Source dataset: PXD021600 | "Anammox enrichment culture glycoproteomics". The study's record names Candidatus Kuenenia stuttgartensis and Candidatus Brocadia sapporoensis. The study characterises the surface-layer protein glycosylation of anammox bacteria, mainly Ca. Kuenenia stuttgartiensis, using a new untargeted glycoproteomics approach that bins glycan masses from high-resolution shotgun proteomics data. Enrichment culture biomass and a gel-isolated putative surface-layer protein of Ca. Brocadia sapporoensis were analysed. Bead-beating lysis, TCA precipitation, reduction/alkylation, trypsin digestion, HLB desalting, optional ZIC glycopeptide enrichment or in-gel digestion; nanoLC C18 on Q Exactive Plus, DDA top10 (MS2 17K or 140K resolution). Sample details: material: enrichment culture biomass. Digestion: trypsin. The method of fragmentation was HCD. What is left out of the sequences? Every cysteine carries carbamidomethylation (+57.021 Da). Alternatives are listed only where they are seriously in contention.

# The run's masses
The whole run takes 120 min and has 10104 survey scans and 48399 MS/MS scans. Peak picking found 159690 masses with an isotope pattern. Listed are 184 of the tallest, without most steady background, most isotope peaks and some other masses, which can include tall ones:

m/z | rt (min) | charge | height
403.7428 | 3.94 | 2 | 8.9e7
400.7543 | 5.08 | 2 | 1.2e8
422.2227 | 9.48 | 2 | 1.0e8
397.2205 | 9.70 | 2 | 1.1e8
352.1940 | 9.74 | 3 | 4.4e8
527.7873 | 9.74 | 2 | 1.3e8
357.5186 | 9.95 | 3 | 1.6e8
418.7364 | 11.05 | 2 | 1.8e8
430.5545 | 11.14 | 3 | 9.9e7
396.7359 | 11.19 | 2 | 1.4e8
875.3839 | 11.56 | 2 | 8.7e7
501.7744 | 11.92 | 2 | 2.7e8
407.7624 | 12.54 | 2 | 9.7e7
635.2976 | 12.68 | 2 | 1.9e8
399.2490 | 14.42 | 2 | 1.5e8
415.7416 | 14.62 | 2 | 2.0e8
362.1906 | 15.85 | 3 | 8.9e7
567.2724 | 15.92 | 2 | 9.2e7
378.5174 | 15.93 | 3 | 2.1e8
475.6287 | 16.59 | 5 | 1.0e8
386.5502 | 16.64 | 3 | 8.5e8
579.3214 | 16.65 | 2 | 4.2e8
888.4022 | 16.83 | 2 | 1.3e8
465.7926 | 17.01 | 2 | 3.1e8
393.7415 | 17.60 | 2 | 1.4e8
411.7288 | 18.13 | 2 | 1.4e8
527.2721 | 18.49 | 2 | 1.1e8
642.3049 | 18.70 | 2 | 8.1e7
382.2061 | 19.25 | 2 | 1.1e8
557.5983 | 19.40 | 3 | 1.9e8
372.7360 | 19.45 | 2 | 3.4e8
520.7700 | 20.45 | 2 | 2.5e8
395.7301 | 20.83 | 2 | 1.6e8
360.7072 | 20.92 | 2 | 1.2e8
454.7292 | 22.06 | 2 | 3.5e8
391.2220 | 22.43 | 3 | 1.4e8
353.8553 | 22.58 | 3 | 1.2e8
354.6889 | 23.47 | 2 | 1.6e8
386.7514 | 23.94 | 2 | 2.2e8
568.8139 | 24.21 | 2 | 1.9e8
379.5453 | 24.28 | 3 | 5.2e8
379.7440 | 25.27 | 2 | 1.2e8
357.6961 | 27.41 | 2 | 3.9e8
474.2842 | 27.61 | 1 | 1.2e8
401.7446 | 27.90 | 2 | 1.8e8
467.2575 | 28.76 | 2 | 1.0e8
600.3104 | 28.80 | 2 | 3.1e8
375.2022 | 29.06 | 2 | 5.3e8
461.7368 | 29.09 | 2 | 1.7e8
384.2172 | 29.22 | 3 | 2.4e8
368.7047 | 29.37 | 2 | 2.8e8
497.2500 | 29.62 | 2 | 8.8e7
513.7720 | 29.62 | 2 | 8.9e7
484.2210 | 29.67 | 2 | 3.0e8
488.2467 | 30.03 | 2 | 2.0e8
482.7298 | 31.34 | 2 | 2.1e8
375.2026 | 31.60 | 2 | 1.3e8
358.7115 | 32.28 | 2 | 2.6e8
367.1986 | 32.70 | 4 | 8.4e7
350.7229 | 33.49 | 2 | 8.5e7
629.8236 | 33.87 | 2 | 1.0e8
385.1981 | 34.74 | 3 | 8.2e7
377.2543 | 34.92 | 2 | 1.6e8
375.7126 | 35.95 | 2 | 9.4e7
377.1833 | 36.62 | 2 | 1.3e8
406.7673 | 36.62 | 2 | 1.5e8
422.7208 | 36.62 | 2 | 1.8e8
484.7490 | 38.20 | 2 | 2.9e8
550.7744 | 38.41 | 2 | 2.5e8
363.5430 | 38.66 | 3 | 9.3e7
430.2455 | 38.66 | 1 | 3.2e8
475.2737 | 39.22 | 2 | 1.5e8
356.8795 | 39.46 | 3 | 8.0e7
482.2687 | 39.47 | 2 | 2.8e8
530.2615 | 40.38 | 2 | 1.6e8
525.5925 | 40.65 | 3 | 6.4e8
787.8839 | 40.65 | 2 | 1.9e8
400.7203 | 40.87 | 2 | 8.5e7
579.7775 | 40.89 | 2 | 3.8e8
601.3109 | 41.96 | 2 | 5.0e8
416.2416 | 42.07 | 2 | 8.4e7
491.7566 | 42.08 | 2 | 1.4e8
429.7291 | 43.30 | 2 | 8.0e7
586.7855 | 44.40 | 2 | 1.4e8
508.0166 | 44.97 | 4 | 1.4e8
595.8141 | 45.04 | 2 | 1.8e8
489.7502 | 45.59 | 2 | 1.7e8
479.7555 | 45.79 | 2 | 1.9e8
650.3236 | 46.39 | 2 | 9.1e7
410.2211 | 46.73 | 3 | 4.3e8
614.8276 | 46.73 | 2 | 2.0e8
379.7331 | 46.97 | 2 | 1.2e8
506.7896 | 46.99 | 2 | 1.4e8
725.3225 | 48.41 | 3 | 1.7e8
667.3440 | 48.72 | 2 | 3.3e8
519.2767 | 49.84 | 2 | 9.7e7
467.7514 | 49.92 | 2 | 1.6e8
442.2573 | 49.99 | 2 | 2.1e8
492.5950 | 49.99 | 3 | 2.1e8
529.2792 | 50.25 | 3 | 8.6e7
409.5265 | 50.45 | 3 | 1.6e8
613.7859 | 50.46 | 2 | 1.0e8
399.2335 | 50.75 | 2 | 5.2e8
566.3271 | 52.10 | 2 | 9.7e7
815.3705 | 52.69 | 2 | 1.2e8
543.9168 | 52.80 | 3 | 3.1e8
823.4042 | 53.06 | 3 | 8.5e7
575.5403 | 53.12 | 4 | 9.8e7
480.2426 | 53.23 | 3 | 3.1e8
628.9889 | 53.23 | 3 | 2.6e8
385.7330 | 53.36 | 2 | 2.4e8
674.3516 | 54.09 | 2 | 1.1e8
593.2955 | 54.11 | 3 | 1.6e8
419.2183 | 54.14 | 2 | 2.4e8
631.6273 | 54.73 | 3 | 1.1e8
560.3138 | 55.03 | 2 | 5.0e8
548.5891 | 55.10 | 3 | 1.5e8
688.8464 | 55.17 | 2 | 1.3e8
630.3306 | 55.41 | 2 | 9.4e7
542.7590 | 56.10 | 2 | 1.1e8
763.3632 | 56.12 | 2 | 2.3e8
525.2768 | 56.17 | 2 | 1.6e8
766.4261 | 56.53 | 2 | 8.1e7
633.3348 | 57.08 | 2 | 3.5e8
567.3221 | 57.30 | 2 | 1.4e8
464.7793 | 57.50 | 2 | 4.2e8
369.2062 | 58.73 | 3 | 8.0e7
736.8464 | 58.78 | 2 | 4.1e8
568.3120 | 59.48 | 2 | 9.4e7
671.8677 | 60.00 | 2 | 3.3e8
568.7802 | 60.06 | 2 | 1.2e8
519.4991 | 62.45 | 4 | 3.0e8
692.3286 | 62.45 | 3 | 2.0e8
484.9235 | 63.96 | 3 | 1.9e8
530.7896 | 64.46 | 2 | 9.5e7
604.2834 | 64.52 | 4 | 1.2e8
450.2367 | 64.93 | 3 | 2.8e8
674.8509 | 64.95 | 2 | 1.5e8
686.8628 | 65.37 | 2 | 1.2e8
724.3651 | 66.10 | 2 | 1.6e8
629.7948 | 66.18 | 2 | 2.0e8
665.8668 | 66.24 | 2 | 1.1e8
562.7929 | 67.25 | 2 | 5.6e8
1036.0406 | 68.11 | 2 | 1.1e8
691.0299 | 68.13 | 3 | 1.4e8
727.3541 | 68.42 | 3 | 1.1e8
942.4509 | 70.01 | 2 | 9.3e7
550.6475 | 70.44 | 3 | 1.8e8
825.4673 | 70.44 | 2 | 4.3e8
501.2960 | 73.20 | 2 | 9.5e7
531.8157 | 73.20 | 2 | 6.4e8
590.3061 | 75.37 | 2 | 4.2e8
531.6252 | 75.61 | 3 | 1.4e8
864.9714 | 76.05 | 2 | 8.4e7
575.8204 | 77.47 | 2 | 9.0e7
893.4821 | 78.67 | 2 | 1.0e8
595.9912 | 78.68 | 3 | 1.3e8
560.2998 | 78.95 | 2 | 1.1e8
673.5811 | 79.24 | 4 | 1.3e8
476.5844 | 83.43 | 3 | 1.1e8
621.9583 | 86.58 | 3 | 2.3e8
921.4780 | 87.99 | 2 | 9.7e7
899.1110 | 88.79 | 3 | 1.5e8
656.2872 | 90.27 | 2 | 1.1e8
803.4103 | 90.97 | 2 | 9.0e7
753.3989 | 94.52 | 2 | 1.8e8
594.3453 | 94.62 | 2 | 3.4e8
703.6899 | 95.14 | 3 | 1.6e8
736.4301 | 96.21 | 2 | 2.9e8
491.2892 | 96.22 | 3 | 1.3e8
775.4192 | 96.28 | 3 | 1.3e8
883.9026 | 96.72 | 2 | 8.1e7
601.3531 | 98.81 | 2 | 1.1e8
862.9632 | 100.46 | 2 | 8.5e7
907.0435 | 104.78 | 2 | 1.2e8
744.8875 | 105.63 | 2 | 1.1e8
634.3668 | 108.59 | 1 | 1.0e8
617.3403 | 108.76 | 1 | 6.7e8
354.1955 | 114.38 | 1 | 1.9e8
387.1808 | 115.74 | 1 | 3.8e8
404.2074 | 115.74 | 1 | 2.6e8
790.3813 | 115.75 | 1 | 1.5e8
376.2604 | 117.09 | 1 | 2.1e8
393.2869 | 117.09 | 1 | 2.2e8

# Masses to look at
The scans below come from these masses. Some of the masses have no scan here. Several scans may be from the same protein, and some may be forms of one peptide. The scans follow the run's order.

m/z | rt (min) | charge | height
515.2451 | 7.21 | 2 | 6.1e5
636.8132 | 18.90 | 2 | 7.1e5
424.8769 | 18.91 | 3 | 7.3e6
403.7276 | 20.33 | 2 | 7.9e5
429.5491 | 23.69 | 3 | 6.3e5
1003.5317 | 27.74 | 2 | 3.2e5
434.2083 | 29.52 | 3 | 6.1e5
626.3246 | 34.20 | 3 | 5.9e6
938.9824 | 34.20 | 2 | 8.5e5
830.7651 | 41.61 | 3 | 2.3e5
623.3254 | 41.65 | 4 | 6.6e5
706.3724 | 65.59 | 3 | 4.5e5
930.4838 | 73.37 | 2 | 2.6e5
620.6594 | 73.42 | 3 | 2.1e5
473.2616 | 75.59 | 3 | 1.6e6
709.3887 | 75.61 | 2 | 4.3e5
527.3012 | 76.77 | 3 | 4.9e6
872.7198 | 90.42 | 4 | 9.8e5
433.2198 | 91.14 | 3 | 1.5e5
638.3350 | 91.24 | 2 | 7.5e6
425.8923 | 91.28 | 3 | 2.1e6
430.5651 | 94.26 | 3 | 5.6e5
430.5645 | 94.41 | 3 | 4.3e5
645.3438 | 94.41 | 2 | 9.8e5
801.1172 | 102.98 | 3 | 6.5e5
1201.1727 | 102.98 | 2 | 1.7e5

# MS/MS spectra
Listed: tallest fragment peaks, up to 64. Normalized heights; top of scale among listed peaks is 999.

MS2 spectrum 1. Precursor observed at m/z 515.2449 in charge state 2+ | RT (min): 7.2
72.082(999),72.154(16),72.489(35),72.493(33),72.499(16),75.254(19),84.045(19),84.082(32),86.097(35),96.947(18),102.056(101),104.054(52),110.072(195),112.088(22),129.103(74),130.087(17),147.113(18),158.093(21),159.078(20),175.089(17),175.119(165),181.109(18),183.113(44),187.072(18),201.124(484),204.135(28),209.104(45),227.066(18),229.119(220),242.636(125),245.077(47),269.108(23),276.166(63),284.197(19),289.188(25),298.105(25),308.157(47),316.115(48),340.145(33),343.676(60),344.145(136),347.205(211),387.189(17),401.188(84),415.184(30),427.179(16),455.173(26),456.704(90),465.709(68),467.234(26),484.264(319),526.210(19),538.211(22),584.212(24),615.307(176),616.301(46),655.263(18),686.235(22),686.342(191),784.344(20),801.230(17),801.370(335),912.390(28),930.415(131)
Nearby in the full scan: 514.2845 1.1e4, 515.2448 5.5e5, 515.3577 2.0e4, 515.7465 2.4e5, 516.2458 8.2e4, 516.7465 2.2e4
Peptide matches:
1) VEDAMHATR, probability 99%
From: Chaperonin GroEL (groEL, Q1PZK4, Kuenenia stuttgartiensis)
Peak labels: y1 +R (175.119), y2 +T (276.166), y3 +A (347.205), y4 +H (484.264), y4++ (242.636), y5 +M (615.307), y5++ (308.157), y6 +A (686.342), y6++ (343.676), y7 +D (801.370), y7++ (401.188), y8 +E (930.415), y8++ (465.709), b2 +VE (229.119), b3 +D (344.145), b4 +A (415.184), y1-NH3 (158.093), y4-NH3 (467.234), y7-NH3 (784.344), y8-H2O++ (456.704), a2 (201.124), a4 (387.189), internal DA-CO (159.078), internal HA-CO (181.109), internal DA (187.072), internal HA (209.104), internal ED-H2O (227.066), internal ED (245.077), internal MH (269.108), internal EDA-H2O (298.105), internal EDA (316.115), internal AMH (340.145), internal DAMH (455.173), Imm-V (72.082), Imm-E-H2O (84.045), Imm-E (102.056), Imm-M (104.054), Imm-H (110.072), Imm-R-NH3 (112.088)

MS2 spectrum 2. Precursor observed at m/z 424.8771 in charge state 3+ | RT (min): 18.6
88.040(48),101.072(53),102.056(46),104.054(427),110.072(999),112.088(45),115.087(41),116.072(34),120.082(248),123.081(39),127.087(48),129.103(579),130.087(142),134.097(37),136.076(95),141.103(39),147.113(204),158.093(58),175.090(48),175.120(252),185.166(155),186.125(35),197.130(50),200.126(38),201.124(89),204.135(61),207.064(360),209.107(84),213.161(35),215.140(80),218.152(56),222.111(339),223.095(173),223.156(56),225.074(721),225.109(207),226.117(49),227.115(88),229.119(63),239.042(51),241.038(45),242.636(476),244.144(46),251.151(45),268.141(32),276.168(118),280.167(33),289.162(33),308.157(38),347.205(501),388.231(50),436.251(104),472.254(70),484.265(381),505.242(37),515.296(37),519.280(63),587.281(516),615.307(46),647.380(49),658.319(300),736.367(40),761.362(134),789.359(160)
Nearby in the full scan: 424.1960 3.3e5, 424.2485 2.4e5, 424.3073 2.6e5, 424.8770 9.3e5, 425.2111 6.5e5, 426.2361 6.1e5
Compared with scan 1, this peptide measures about 243.13 Da heavier. The peaks in common include scan 1's y1, y2, y3, y4, y4++, y5 and y5++. Moved by the same mass: that scan's b2 to 472.254 (b4 here), b3 to 587.281 (b5 here), b4 to 658.319 (b6 here).
Peptide matches:
1) SRVEDAMHATR, probability 99%
From: Chaperonin GroEL (groEL, Q1PZK4, Kuenenia stuttgartiensis)
Peak labels: y1 +R (175.120), y2 +T (276.168), y3 +A (347.205), y4 +H (484.265), y4++ (242.636), y5 +M (615.307), y5++ (308.157), b2 +SR (244.144), b4 +VE (472.254), b5 +D (587.281), b6 +A (658.319), b7 +M (789.359), y1-NH3 (158.093), b2-NH3 (227.115), a7 (761.362), internal VE-CO (201.124), internal VE (229.119), Imm-D (88.040), Imm-E (102.056), Imm-M (104.054), Imm-H (110.072), Imm-R-NH3 (112.088)

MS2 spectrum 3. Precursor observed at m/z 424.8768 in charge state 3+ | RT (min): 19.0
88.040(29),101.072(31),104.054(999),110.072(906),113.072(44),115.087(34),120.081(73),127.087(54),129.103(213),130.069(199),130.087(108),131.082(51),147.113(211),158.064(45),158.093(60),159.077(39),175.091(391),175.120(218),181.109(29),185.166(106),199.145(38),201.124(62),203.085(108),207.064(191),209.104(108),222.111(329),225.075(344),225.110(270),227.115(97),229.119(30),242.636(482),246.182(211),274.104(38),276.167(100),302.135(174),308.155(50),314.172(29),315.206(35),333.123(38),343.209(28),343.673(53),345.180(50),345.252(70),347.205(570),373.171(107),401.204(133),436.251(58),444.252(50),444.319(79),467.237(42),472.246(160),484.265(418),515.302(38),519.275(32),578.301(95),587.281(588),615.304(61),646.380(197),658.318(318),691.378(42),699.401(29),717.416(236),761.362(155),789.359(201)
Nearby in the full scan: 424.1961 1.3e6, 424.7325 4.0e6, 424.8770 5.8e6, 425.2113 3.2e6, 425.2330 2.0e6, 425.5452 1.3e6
The same precursor as scan 2 and at about the same time. The peaks in common include scan 2's b7, y1, y2, y3, y4, y4++, y5 and y5++.
Peptide matches:
1) SRVEDAMHATR, probability 99%
From: Chaperonin GroEL (groEL, Q1PZK4, Kuenenia stuttgartiensis)
Peak labels: y1 +R (175.120), y2 +T (276.167), y3 +A (347.205), y4 +H (484.265), y4++ (242.636), y5 +M (615.304), y5++ (308.155), y6++ +A (343.673), b3 +SRV (343.209), b5 +ED (587.281), b6 +A (658.318), b7 +M (789.359), y1-NH3 (158.093), y4-NH3 (467.237), b2-NH3 (227.115), a7 (761.362), internal AM-CO (175.091), internal HA-CO (181.109), internal VE-CO (201.124), internal AM (203.085), internal HA (209.104), internal VE (229.119), Imm-D (88.040), Imm-M (104.054), Imm-H (110.072)

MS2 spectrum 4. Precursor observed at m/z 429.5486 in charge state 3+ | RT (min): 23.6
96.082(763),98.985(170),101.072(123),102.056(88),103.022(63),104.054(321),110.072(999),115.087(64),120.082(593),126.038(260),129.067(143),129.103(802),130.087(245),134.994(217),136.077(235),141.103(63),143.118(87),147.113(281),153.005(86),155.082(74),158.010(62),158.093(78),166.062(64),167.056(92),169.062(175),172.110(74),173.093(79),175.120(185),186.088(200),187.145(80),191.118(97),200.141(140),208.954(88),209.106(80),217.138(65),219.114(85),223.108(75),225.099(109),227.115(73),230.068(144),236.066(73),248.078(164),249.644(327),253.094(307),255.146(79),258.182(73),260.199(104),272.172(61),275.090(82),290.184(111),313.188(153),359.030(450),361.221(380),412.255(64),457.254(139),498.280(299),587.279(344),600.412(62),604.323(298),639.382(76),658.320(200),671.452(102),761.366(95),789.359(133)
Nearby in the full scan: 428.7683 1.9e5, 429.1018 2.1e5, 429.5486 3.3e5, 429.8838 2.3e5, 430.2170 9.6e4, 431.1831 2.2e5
Peptide matches: unidentified

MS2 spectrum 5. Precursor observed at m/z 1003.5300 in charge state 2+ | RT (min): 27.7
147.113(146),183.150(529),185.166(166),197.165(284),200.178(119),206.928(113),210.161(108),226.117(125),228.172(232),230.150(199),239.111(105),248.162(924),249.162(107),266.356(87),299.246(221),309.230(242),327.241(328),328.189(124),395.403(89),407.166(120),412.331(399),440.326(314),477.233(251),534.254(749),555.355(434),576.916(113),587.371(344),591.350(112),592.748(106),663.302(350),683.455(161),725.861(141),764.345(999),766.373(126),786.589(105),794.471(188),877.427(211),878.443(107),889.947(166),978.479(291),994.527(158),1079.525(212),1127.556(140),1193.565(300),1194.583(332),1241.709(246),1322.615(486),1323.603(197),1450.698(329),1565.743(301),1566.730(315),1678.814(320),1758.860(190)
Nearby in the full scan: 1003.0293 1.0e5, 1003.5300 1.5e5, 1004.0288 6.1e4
Peptide matches:
1) KVVIDKENTTITEGGGDTK isolated at M+1, probability 99%
From: Chaperonin GroEL (groEL, Q1PZK4, Kuenenia stuttgartiensis)
Peak labels: y1 +K (147.113), y2 +T (248.162), y5 +GGD (477.233), y6 +G (534.254), y7 +E (663.302), y8 +T (764.345), y9 +I (877.427), y10 +T (978.479), y11 +T (1079.525), y12 +N (1193.565), y13 +E (1322.615), y14 +K (1450.698), y14++ (725.861), y15 +D (1565.743), y16 +I (1678.814), b2 +KV (228.172), b3 +V (327.241), b4 +I (440.326), b5 +D (555.355), b6 +K (683.455), b11 (1241.709), y2-H2O (230.150), b2-H2O (210.161), b3-H2O (309.230), b7-H2O (794.471), a2 (200.178), a3 (299.246), a4 (412.331), precursor-NH3++ (994.527), internal VID (328.189)

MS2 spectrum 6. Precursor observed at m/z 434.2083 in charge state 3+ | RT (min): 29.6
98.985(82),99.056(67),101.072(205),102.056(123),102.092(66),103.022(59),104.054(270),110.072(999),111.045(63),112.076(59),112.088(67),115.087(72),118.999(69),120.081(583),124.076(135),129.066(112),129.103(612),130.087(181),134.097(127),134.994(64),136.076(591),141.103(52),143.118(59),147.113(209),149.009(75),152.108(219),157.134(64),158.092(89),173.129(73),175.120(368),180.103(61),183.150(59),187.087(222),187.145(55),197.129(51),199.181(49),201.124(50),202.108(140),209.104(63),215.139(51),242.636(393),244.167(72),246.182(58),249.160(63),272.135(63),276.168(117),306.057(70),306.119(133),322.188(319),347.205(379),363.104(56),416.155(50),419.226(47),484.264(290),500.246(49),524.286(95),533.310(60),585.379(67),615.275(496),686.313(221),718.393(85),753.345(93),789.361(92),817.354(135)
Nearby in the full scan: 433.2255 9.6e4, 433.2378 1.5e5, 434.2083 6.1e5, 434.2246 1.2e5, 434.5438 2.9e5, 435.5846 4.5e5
Relative to scan 2, this peptide measures about 27.99 Da heavier. Recurring here: scan 2's y1, y2, y3, y4 and y4++. Moved by the same mass: scan 2's b2 to 272.135, b4 to 500.246, b5 to 615.275, b6 to 686.313, b7 to 817.354.
Peptide matches:
1) S(fo)RVEDAMHATR, probability 60%
2) (fo)-SRVEDAMHATR, probability 25%
Localization is not certain.
From: Chaperonin GroEL (groEL, Q1PZK4, Kuenenia stuttgartiensis), if the peptide is right
Peak labels for the leading candidate: y1 +R (175.120), y2 +T (276.168), y3 +A (347.205), y4 +H (484.264), y4++ (242.636), b2 +S(fo)R (272.135), b4 +VE (500.246), b5 +D (615.275), b6 +A (686.313), b7 +M (817.354), y1-NH3 (158.092), a7 (789.361), Imm-E (102.056), Imm-M (104.054), Imm-H (110.072), Imm-R-NH3 (112.088)

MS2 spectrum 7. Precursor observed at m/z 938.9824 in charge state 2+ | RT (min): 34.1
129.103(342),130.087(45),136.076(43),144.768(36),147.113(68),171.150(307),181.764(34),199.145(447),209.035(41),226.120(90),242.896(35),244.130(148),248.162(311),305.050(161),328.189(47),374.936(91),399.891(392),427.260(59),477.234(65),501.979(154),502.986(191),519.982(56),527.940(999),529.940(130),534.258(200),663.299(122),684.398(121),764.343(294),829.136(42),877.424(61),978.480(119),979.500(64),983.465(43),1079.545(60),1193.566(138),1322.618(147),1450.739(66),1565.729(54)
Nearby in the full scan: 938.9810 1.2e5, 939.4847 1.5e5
Peptide matches:
1) VVIDKENTTITEGGGDTK, probability 99%
From: Chaperonin GroEL (groEL, Q1PZK4, Kuenenia stuttgartiensis)
Peak labels: y1 +K (147.113), y2 +T (248.162), y5 +GGD (477.234), y6 +G (534.258), y7 +E (663.299), y8 +T (764.343), y9 +I (877.424), y10 +T (978.480), y11 +T (1079.545), y12 +N (1193.566), y13 +E (1322.618), y14 +K (1450.739), y15 +D (1565.729), b2 +VV (199.145), b4 +ID (427.260), b6 +KE (684.398), y1-H2O (129.103), y1-NH3 (130.087), a2 (171.150), internal DK (244.130), internal VID (328.189)

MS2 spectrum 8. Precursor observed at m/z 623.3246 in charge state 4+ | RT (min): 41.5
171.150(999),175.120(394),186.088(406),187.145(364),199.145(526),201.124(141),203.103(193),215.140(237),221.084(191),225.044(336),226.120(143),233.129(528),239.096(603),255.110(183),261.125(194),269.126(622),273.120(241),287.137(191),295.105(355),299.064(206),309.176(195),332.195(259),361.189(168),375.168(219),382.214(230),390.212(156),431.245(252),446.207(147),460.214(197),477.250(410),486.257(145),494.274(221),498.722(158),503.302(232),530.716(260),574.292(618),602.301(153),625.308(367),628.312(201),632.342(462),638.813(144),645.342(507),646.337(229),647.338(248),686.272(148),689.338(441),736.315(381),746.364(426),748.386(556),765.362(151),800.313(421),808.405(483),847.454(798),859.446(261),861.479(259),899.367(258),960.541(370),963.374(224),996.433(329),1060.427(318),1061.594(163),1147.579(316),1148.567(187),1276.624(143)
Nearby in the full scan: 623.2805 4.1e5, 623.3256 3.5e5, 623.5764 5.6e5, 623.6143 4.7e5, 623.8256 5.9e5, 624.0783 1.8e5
Compared with scan 7, the neutral mass is about 613.32 Da heavier. The peaks in common include scan 7's b2. Moved by the same mass: scan 7's y2 to 861.479 (y7 here), y6 to 1147.579 (y11 here), y7 to 1276.624 (y12 here).
Peptide matches:
1) VVIDKENTTITEGGGDTKEIQSR, probability 90%
From: Chaperonin GroEL (groEL, Q1PZK4, Kuenenia stuttgartiensis)
Peak labels: y1 +R (175.120), y3 +QS (390.212), y4 +I (503.302), y5 +E (632.342), y7 +TK (861.479), y7++ (431.245), y11 (1147.579), y11++ (574.292), y12 +E (1276.624), y12++ (638.813), y13++ +T (689.338), b2 +VV (199.145), a2 (171.150), internal IDKE (486.257)
Probably co-isolated: AKYNPAYPYNCTM(ox)MK (3+), giving b4 (477.250), b6 (645.342), y5 (686.272), y6 (800.313), b7 (808.405), y7 (963.374), y8 (1060.427)

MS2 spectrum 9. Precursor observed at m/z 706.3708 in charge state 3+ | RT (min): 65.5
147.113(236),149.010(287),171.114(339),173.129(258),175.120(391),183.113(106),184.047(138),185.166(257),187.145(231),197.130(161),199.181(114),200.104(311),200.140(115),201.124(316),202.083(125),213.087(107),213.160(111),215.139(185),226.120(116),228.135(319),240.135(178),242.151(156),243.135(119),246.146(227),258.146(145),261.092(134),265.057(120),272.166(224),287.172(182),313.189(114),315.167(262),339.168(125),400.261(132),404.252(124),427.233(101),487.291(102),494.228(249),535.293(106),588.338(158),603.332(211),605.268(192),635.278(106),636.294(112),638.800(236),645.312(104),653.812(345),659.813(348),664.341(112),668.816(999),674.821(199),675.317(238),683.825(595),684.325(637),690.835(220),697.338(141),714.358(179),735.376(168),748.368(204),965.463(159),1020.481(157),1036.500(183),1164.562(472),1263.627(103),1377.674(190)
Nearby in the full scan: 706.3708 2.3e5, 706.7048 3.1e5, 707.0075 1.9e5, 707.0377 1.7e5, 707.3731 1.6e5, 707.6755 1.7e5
Peptide matches:
1) LSGGIAQINVGAATEAEMKEK, probability 99%
From: Chaperonin GroEL (groEL, Q1PZK4, Kuenenia stuttgartiensis)
Peak labels: y1 +K (147.113), y3 +KE (404.252), y4 +M (535.293), y5 +E (664.341), y6 +A (735.376), y8 +TE (965.463), y9 +A (1036.500), y11 +GA (1164.562), y12 +V (1263.627), y13 +N (1377.674), b2 +LS (201.124), b3 +G (258.146), b4 +G (315.167), b2-H2O (183.113), b3-H2O (240.135), a2 (173.129), a4 (287.172), internal GAA (200.104), internal SGG (202.083), internal GGI (228.135), internal GIA (242.151), internal IAQ (313.189), internal AQIN (427.233)

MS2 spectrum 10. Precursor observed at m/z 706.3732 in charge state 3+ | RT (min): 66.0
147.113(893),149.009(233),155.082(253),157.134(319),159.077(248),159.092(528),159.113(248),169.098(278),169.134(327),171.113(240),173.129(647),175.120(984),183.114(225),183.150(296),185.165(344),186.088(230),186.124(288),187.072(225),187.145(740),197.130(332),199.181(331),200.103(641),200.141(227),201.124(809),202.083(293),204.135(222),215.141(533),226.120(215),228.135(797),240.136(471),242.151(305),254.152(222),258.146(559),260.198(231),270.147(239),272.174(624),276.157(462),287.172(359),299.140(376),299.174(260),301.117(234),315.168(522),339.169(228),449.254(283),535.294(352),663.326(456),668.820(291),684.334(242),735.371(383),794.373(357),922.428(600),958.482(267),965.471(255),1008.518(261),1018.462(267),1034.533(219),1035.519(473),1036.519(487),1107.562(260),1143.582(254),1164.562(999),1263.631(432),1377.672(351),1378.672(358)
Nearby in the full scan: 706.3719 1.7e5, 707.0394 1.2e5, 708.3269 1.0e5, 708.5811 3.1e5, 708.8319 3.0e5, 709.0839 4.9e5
The same precursor as scan 9 and at about the same time. Shared peaks include that scan's b4, y1, y4, y6, y8, y11, y12 and y13.
Peptide matches:
1) LSGGIAQINVGAATEAEMKEK, probability 99%
From: Chaperonin GroEL (groEL, Q1PZK4, Kuenenia stuttgartiensis)
Peak labels: y1 +K (147.113), y2 +E (276.157), y4 +MK (535.294), y6 +AE (735.371), y8 +TE (965.471), y11 +GAA (1164.562), y12 +V (1263.631), y13 +N (1377.672), b2 +LS (201.124), b3 +G (258.146), b4 +G (315.168), b2-H2O (183.114), b3-H2O (240.136), a2 (173.129), a4 (287.172), internal GAA (200.103), internal SGG (202.083), internal GGI (228.135), internal GIA (242.151), internal GGIA (299.174), y13 isotope (1378.672)

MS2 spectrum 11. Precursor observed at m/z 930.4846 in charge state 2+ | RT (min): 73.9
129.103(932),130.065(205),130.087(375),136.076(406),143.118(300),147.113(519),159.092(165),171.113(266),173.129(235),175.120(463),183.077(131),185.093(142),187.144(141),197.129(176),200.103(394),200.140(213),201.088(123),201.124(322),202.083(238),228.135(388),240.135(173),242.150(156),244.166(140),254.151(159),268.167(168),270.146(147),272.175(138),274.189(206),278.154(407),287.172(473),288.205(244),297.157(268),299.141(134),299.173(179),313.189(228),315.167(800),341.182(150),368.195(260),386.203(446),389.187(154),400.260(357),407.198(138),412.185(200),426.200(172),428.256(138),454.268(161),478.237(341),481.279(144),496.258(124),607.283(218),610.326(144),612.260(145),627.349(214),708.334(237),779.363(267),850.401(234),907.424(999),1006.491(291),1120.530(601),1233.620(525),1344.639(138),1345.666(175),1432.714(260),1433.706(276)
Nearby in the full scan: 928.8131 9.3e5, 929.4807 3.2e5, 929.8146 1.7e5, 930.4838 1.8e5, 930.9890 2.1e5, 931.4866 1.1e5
Compared with scan 9, this peptide measures about 257.14 Da lighter. Shared peaks include scan 9's b2, b4 and y1. Shifted by that mass: that scan's y4 to 278.154 (y2 here), y5 to 407.198 (y3 here), y6 to 478.237 (y4 here), y9 to 779.363 (y7 here), y11 to 907.424 (y9 here).
Peptide matches:
1) LSGGIAQINVGAATEAEMK, probability 99%
From: Chaperonin GroEL (groEL, Q1PZK4, Kuenenia stuttgartiensis)
Peak labels: y1 +K (147.113), y2 +M (278.154), y3 +E (407.198), y4 +A (478.237), y5 +E (607.283), y7 +AT (779.363), y8 +A (850.401), y9 +G (907.424), y10 +V (1006.491), y11 +N (1120.530), y12 +I (1233.620), y14 +AQ (1432.714), b2 +LS (201.124), b4 +GG (315.167), b5 +I (428.256), b7 +AQ (627.349), y1-H2O (129.103), y1-NH3 (130.087), y3-H2O (389.187), y13-NH3 (1344.639), b3-H2O (240.135), b4-H2O (297.157), b6-H2O (481.279), b7-NH3 (610.326), a2 (173.129), a4 (287.172), a5 (400.260), internal GI-CO (143.118), internal GI (171.113), internal EA-H2O (183.077), internal AQ (200.103), internal IN-CO (200.140), internal EA (201.088), internal SGG (202.083), internal IN (228.135), internal QI (242.150), internal GGIA (299.173), internal IAQ (313.189), y14 isotope (1433.706)

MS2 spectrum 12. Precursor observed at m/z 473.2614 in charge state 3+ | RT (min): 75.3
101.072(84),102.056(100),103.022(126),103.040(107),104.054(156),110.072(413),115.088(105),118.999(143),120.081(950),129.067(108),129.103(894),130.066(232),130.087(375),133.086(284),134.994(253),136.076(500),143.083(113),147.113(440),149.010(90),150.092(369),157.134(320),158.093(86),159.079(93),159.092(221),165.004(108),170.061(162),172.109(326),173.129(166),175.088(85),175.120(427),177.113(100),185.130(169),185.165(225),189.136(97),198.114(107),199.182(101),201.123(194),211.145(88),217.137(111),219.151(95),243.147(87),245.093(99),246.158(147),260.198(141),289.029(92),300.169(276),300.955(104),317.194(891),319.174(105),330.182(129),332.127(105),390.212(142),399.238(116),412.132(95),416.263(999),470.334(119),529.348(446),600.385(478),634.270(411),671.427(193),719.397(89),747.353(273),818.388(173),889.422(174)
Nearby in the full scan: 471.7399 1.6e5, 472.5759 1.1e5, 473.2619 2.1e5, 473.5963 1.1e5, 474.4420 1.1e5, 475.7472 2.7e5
Peptide matches:
1) KAMMGDIAALVGAR(me), probability 60%
From: Chaperonin GroEL (groEL, Q1PZK4, Kuenenia stuttgartiensis), if the peptide is right
Peak labels: y1 +R(me) (189.136), y3 +GA (317.194), y4 +V (416.263), y5 +L (529.348), y6 +A (600.385), y7 +A (671.427), b6 (634.270), b7 +I (747.353), b8 +A (818.388), b9 +A (889.422), y1-NH3 (172.109), y2-NH3 (243.147), y3-NH3 (300.169), y4-NH3 (399.238), Imm-M (104.054)

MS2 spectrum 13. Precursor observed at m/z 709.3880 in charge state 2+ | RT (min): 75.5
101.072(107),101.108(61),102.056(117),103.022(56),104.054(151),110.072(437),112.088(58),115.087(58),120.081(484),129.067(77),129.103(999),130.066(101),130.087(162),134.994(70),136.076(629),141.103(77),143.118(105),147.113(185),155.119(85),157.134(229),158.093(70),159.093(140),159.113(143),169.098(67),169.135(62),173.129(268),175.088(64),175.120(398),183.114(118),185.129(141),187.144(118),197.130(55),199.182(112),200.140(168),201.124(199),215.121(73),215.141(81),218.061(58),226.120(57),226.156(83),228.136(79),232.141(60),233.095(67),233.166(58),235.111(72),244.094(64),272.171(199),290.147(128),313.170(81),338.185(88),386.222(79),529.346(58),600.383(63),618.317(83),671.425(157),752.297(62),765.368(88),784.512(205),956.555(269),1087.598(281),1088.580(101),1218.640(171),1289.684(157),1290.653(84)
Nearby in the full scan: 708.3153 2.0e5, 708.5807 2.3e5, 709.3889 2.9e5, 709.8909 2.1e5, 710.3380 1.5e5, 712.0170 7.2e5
Peptide matches: unidentified

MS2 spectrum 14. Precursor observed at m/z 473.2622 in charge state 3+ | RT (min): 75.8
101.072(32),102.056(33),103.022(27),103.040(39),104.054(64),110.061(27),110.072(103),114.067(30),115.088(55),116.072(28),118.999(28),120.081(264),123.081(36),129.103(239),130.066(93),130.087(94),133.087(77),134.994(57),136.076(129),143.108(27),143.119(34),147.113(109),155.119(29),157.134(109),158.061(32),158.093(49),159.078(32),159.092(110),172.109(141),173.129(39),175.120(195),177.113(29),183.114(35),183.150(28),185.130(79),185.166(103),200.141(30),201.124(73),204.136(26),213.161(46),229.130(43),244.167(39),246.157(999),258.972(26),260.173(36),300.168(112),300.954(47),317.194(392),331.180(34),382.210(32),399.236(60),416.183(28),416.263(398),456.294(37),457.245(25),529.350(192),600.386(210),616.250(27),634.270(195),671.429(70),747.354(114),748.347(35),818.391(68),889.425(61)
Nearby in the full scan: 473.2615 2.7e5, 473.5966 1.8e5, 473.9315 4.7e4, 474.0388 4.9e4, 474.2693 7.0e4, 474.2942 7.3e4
Peptide matches:
1) KAMMGDIAALVGAR(me), probability 25%
From: Chaperonin GroEL (groEL, Q1PZK4, Kuenenia stuttgartiensis), if the peptide is right
Peak labels: y2 +AR(me) (260.173), y3 +G (317.194), y4 +V (416.263), y5 +L (529.350), y6 +A (600.386), y7 +A (671.429), b2 +KA (200.141), b3 +M (331.180), b6 +MGD (634.270), b7 +I (747.354), b8 +A (818.391), b9 +A (889.425), y1-NH3 (172.109), y3-NH3 (300.168), y4-NH3 (399.236), b2-NH3 (183.114), Imm-M (104.054)

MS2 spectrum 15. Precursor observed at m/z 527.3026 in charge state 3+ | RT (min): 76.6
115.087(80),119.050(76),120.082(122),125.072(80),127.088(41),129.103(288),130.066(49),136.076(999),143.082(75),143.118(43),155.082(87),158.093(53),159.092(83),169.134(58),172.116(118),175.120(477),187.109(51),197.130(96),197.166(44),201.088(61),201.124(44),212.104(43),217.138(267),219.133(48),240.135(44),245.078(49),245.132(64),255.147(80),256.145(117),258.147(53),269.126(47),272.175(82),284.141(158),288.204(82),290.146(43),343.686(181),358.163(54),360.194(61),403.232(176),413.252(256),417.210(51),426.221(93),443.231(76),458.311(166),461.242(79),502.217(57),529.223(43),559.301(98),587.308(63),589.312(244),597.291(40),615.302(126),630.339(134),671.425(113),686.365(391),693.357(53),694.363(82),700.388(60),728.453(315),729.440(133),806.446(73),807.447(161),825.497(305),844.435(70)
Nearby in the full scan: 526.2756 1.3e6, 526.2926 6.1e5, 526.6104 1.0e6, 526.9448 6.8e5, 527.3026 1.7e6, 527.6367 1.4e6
Peptide matches:
1) AAAEEGILPGGGVGLIR, probability 99%
From: Chaperonin GroEL (groEL, Q1PZK4, Kuenenia stuttgartiensis)
Peak labels: y1 +R (175.120), y2 +I (288.204), y4 +GL (458.311), y7 +GGV (671.425), y9 +PG (825.497), y9++ (413.252), b2 +AA (143.082), b6 (529.223), y1-NH3 (158.093), b2-H2O (125.072), a2 (115.087), internal PGG (212.104), internal PGGG (269.126)
Probably co-isolated: KEDEILYPWIDR (3+), giving b2 (258.147), y2 (290.146), y3 (403.232), b4 (502.217), y4 (589.312), b5 (615.302), y5 (686.365)

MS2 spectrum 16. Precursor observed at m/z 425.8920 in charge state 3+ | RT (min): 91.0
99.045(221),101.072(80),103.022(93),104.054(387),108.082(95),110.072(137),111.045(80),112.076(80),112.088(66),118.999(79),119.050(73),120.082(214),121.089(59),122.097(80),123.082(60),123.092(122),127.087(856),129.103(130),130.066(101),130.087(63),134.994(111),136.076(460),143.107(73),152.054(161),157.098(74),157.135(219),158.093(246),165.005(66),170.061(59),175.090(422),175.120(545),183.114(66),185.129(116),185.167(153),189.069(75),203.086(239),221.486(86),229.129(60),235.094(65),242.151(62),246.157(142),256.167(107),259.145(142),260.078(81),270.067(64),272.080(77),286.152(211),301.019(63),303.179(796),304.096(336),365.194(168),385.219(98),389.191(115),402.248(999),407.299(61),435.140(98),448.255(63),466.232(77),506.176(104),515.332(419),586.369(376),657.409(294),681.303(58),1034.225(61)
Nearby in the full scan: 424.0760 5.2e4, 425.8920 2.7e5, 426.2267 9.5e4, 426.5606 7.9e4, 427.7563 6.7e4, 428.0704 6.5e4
Peptide matches:
1) AMMGDIAALVGAR, probability 99%
From: Chaperonin GroEL (groEL, Q1PZK4, Kuenenia stuttgartiensis)
Peak labels: y1 +R (175.120), y2 +A (246.157), y3 +G (303.179), y4 +V (402.248), y5 +L (515.332), y6 +A (586.369), y7 +A (657.409), b2 +AM (203.086), b5 +MGD (506.176), y1-NH3 (158.093), y2-NH3 (229.129), y3-NH3 (286.152), y4-NH3 (385.219), a2 (175.090), internal VG-CO (129.103), internal VG (157.098), internal IA-CO (157.135), internal IA (185.129), internal MG (189.069), internal IAA (256.167), internal MGD (304.096), internal MMGD (435.140), Imm-M (104.054), Imm-R-NH3 (112.088)

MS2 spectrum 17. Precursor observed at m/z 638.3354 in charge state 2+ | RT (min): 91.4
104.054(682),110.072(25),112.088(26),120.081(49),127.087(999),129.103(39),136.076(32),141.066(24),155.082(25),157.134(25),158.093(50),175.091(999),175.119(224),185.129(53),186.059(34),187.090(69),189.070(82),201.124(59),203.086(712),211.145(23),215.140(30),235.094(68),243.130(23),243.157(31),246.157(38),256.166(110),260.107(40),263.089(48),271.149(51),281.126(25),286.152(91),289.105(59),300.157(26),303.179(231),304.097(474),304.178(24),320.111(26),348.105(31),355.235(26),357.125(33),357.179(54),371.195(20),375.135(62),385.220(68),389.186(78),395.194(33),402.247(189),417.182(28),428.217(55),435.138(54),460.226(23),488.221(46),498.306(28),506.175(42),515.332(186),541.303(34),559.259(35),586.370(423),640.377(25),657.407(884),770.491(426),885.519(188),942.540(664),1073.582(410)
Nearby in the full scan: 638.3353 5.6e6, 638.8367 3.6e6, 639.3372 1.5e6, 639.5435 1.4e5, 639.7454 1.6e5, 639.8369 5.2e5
The same neutral mass as scan 16, in a different charge state and at about the same time. The peaks in common include scan 16's b5, y1, y2, y3, y4, y5, y6 and y7.
Peptide matches:
1) AMMGDIAALVGAR, probability 99%
From: Chaperonin GroEL (groEL, Q1PZK4, Kuenenia stuttgartiensis)
Peak labels: y1 +R (175.119), y2 +A (246.157), y3 +G (303.179), y4 +V (402.247), y5 +L (515.332), y6 +A (586.370), y7 +A (657.407), y8 +I (770.491), y9 +D (885.519), y10 +G (942.540), y11 +M (1073.582), b2 +AM (203.086), b5 +MGD (506.175), y1-NH3 (158.093), y3-NH3 (286.152), y4-NH3 (385.220), y5-NH3 (498.306), y7-NH3 (640.377), a2 (175.091), internal IA-CO (157.134), internal IA (185.129), internal MG (189.070), internal MM-CO (235.094), internal IAA (256.166), internal MM (263.089), internal DIA (300.157), internal MGD (304.097), internal MMG (320.111), internal AALV (355.235), internal GDIA (357.179), internal DIAA (371.195), internal MGDI (417.182), internal MMGD (435.138), Imm-M (104.054), Imm-R-NH3 (112.088)

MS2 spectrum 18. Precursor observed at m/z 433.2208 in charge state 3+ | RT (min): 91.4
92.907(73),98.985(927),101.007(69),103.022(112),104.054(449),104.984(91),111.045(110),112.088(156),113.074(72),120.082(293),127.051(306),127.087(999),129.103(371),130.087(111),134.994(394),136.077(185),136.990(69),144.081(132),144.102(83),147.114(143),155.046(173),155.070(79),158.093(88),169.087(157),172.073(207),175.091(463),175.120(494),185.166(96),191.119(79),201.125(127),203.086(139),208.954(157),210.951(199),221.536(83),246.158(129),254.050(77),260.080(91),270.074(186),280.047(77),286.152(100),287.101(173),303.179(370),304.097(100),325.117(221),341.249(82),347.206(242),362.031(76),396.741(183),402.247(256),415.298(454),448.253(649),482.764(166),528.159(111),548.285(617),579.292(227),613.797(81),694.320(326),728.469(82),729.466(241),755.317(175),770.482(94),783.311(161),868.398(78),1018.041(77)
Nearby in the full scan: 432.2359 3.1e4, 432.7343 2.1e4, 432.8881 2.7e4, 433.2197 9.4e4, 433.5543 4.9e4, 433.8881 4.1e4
Relative to scan 17, this peptide measures about 21.98 Da heavier. Shared peaks include scan 17's b2, y1, y2, y3, y4 and y8. Moved by the same mass: scan 17's b5 to 528.159.
Peptide matches:
1) AMMGDIAALVGAR with a sodium ion in place of a proton (+21.982 Da); the site is not settled, probability 90%
From: Chaperonin GroEL (groEL, Q1PZK4, Kuenenia stuttgartiensis)
Peak labels: y1 +R (175.120), y2 +A (246.158), y3 +G (303.179), y4 +V (402.247), y8 (770.482), y10++ +GD(na) (482.764), y11++ +M (548.285), y12++ +M (613.797), b2 +AM (203.086), b5 +MGD(na) (528.159), b8 +IAA (783.311), y1-NH3 (158.093), y3-NH3 (286.152), a2 (175.091), a8 (755.317), Imm-M (104.054), Imm-R-NH3 (112.088)

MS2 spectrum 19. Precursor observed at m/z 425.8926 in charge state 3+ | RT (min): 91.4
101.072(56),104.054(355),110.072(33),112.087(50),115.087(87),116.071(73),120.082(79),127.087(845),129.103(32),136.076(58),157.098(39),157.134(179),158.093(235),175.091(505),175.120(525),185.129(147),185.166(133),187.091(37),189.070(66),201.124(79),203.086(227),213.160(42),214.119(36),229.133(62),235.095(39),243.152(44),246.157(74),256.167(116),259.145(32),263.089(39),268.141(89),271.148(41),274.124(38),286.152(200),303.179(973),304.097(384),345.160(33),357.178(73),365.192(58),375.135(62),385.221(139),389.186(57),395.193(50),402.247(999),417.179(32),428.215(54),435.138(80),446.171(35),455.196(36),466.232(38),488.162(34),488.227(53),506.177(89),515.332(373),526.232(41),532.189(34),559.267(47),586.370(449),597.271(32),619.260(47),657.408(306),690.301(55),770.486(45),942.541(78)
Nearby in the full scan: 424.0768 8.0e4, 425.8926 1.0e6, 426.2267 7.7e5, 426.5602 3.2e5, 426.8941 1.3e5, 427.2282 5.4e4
The same neutral mass as scan 17, at another charge and at about the same time. Shared peaks include that scan's y2, y3, y4, y5, y6, y7, y8 and y10.
Peptide matches:
1) AMMGDIAALVGAR, probability 99%
From: Chaperonin GroEL (groEL, Q1PZK4, Kuenenia stuttgartiensis)
Peak labels: y1 +R (175.120), y2 +A (246.157), y3 +G (303.179), y4 +V (402.247), y5 +L (515.332), y6 +A (586.370), y7 +A (657.408), y8 +I (770.486), y10 +GD (942.541), b2 +AM (203.086), b5 +MGD (506.177), b6 +I (619.260), b7 +A (690.301), y1-NH3 (158.093), y2-NH3 (229.133), y3-NH3 (286.152), y4-NH3 (385.221), b5-H2O (488.162), a2 (175.091), internal VG-CO (129.103), internal VG (157.098), internal IA-CO (157.134), internal IA (185.129), internal LV-CO (185.166), internal MG (189.070), internal LV (213.160), internal MM-CO (235.095), internal IAA (256.167), internal MM (263.089), internal MGD (304.097), internal GDIA (357.178), internal MGDI (417.179), internal MMGD (435.138), Imm-M (104.054), Imm-R-NH3 (112.087)

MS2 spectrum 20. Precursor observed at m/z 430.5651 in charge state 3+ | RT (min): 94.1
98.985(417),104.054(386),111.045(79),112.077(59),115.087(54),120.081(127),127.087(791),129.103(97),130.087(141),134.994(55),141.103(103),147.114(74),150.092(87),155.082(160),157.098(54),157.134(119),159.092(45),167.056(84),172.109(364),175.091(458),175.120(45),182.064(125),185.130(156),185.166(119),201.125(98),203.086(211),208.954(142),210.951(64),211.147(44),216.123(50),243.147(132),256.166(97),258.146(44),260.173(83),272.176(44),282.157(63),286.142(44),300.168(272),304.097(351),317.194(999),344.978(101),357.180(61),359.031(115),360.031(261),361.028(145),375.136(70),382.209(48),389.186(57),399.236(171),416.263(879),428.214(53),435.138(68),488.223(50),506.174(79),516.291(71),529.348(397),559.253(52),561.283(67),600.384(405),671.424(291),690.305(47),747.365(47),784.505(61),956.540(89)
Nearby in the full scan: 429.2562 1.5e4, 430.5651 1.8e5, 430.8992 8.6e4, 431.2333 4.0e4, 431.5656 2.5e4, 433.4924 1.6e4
Compared with scan 17, this peptide measures about 14.02 Da heavier. Shared peaks include scan 17's b2 and b5. Moved by the same mass: scan 17's y2 to 260.173, y3 to 317.194, y4 to 416.263, y5 to 529.348, y6 to 600.384.
Peptide matches:
1) AMMGDIAALVGAR(me), probability 80%
From: Chaperonin GroEL (groEL, Q1PZK4, Kuenenia stuttgartiensis), if the peptide is right
Peak labels: y2 +AR(me) (260.173), y3 +G (317.194), y4 +V (416.263), y5 +L (529.348), y6 +A (600.384), y7 +A (671.424), y8 +I (784.505), b2 +AM (203.086), b5 +MGD (506.174), b7 +IA (690.305), y1-NH3 (172.109), y2-NH3 (243.147), y3-NH3 (300.168), y4-NH3 (399.236), a2 (175.091), internal VG-CO (129.103), internal VG (157.098), internal IA-CO (157.134), internal IA (185.130), internal IAA (256.166), internal GDI (286.142), internal MGD (304.097), internal GDIA (357.180), internal MMGD (435.138), Imm-M (104.054)

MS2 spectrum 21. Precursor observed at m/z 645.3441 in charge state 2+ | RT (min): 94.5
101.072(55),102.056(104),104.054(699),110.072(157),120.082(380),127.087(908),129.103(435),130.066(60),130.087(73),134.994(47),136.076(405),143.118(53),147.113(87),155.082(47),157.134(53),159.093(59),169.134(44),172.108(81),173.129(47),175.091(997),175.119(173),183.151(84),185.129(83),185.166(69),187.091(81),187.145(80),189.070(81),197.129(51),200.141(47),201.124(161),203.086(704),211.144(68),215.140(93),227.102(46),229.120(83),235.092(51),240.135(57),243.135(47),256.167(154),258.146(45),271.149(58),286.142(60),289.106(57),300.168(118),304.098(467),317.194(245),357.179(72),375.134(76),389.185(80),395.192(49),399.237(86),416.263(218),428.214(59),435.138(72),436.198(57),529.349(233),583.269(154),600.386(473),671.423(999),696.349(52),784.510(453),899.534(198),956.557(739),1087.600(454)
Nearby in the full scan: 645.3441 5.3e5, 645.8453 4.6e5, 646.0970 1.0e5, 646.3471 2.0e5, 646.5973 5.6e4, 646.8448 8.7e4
Against scan 17, this peptide measures about 14.02 Da heavier. Shared peaks include that scan's b2. Shifted by that mass: scan 17's y3 to 317.194, y4 to 416.263, y5 to 529.349, y6 to 600.386, y7 to 671.423.
Peptide matches:
1) AMMGDIAALVGAR(me), probability 50%
From: Chaperonin GroEL (groEL, Q1PZK4, Kuenenia stuttgartiensis), if the peptide is right
Peak labels: y3 +GAR(me) (317.194), y4 +V (416.263), y5 +L (529.349), y6 +A (600.386), y7 +A (671.423), y8 +I (784.510), y9 +D (899.534), y10 +G (956.557), y11 +M (1087.600), b2 +AM (203.086), y1-NH3 (172.108), y3-NH3 (300.168), y4-NH3 (399.237), a2 (175.091), internal IA-CO (157.134), internal IA (185.129), internal MG (189.070), internal DI-CO (201.124), internal DI (229.120), internal IAA (256.167), internal GDI (286.142), internal MGD (304.098), internal GDIA (357.179), internal MMGD (435.138), Imm-M (104.054)

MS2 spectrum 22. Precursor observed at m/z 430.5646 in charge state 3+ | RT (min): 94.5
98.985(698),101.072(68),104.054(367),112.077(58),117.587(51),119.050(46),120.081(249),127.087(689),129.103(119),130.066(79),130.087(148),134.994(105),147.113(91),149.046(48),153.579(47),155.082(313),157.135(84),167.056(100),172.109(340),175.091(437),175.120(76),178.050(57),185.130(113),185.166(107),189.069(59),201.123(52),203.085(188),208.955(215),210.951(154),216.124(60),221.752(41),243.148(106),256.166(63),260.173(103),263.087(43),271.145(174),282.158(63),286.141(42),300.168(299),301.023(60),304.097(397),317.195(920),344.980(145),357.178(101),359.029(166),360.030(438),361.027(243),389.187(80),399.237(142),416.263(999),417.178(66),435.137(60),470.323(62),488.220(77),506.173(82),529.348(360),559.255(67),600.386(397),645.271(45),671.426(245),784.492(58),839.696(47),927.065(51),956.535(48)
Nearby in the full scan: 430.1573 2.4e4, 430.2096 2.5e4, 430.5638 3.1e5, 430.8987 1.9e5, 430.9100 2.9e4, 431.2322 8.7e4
Relative to scan 17, this peptide measures about 14.02 Da heavier. The peaks in common include that scan's b2 and b5. Moved by the same mass: scan 17's y2 to 260.173, y3 to 317.195, y4 to 416.263, y5 to 529.348, y6 to 600.386.
Peptide matches:
1) AMMGDIAALVGAR(me), probability 85%
From: Chaperonin GroEL (groEL, Q1PZK4, Kuenenia stuttgartiensis)
Peak labels: y2 +AR(me) (260.173), y3 +G (317.195), y4 +V (416.263), y5 +L (529.348), y6 +A (600.386), y7 +A (671.426), b2 +AM (203.085), b5 +MGD (506.173), y1-NH3 (172.109), y2-NH3 (243.148), y3-NH3 (300.168), y4-NH3 (399.237), a2 (175.091), internal IA-CO (157.135), internal IA (185.130), internal MG (189.069), internal IAA (256.166), internal MM (263.087), internal GDI (286.141), internal MGD (304.097), internal GDIA (357.178), internal MMGD (435.137), Imm-M (104.054)

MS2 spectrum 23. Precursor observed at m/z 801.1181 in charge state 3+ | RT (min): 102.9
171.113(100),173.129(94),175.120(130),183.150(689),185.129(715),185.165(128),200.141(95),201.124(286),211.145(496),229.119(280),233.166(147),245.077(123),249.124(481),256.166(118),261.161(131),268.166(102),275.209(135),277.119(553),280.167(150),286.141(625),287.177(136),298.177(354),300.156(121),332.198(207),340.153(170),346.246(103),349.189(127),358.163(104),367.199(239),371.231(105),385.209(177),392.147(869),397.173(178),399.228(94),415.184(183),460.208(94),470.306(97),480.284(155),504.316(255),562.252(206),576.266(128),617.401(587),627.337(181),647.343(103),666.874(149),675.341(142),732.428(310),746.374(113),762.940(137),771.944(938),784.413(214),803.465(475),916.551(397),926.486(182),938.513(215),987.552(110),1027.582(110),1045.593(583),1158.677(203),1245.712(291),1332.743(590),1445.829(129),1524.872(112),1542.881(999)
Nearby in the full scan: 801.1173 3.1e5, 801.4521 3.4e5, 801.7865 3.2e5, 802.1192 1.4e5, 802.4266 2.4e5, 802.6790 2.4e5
Peptide matches:
1) AIFEDLGIPLSSIELADLGTAKK, probability 99%
From: Chaperonin GroEL (groEL, Q1PZK4, Kuenenia stuttgartiensis)
Peak labels: y2 +KK (275.209), y3 +A (346.246), y5 +GT (504.316), y6 +L (617.401), y7 +D (732.428), y8 +A (803.465), y9 +L (916.551), y10 +E (1045.593), y11 +I (1158.677), y12 +S (1245.712), y13 +S (1332.743), y13++ (666.874), y14 +L (1445.829), y15 +P (1542.881), y15++ (771.944), b2 +AI (185.129), b3 +F (332.198), b5 +ED (576.266), b7 +LG (746.374), y10-H2O (1027.582), y15-H2O (1524.872), y15-H2O++ (762.940), internal LG (171.113), internal LS-CO (173.129), internal IP-CO (183.150), internal AK (200.141), internal LS (201.124), internal IP (211.145), internal DL (229.119), internal IF-CO (233.166), internal ED (245.077), internal FE-CO (249.124), internal IF (261.161), internal GIP (268.166), internal FE (277.119), internal PLS-H2O (280.167), internal DLG (286.141), internal PLS (298.177), internal LAD (300.156), internal EDL-H2O (340.153), internal EDL (358.163), internal PLSS (385.209), internal FED (392.147), internal DLGI (399.228), internal EDLG (415.184), internal PLSSIE (627.337)

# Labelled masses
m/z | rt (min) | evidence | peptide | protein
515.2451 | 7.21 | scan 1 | VEDAMHATR | groEL
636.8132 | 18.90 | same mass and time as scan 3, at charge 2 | SRVEDAMHATR | groEL
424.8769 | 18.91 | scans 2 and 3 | SRVEDAMHATR | groEL
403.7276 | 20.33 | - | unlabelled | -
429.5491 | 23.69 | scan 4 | unlabelled | -
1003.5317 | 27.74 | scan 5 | KVVIDKENTTITEGGGDTK isolated at M+1 | groEL
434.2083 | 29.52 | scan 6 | S(fo)RVEDAMHATR (uncertain) | groEL, if the peptide is right
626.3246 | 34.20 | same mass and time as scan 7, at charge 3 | VVIDKENTTITEGGGDTK | groEL
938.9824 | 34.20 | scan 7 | VVIDKENTTITEGGGDTK | groEL
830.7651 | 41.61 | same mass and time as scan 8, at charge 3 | VVIDKENTTITEGGGDTKEIQSR | groEL
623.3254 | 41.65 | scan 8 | VVIDKENTTITEGGGDTKEIQSR | groEL
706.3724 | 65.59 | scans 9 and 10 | LSGGIAQINVGAATEAEMKEK | groEL
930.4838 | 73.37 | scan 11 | LSGGIAQINVGAATEAEMK | groEL
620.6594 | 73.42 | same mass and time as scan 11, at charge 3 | LSGGIAQINVGAATEAEMK | groEL
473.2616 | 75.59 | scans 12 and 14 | KAMMGDIAALVGAR(me) (uncertain) | groEL, if the peptide is right
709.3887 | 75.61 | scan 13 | unlabelled | -
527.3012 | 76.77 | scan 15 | AAAEEGILPGGGVGLIR | groEL
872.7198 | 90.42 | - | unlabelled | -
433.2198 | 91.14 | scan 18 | AMMGDIAALVGAR with a sodium ion in place of a proton (+21.982 Da); the site is not settled | groEL
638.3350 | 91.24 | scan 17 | AMMGDIAALVGAR | groEL
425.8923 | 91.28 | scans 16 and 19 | AMMGDIAALVGAR | groEL
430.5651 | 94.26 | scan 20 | AMMGDIAALVGAR(me) (uncertain) | groEL, if the peptide is right
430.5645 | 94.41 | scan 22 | AMMGDIAALVGAR(me) | groEL
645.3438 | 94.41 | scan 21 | AMMGDIAALVGAR(me) (uncertain) | groEL, if the peptide is right
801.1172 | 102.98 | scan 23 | AIFEDLGIPLSSIELADLGTAKK | groEL
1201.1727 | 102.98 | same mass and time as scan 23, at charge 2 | AIFEDLGIPLSSIELADLGTAKK | groEL

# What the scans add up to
- Scans 1, 2, 3, 5, 7, 8, 9, 10, 11, 15, 16, 17, 18, 19, 22 and 23: 10 peptides of Chaperonin GroEL (groEL, Q1PZK4, Kuenenia stuttgartiensis). These scans cover residues 287-345, 372-392 and 394-421 of its 537 residues. Scans 6, 12, 14, 20 and 21 may belong here too.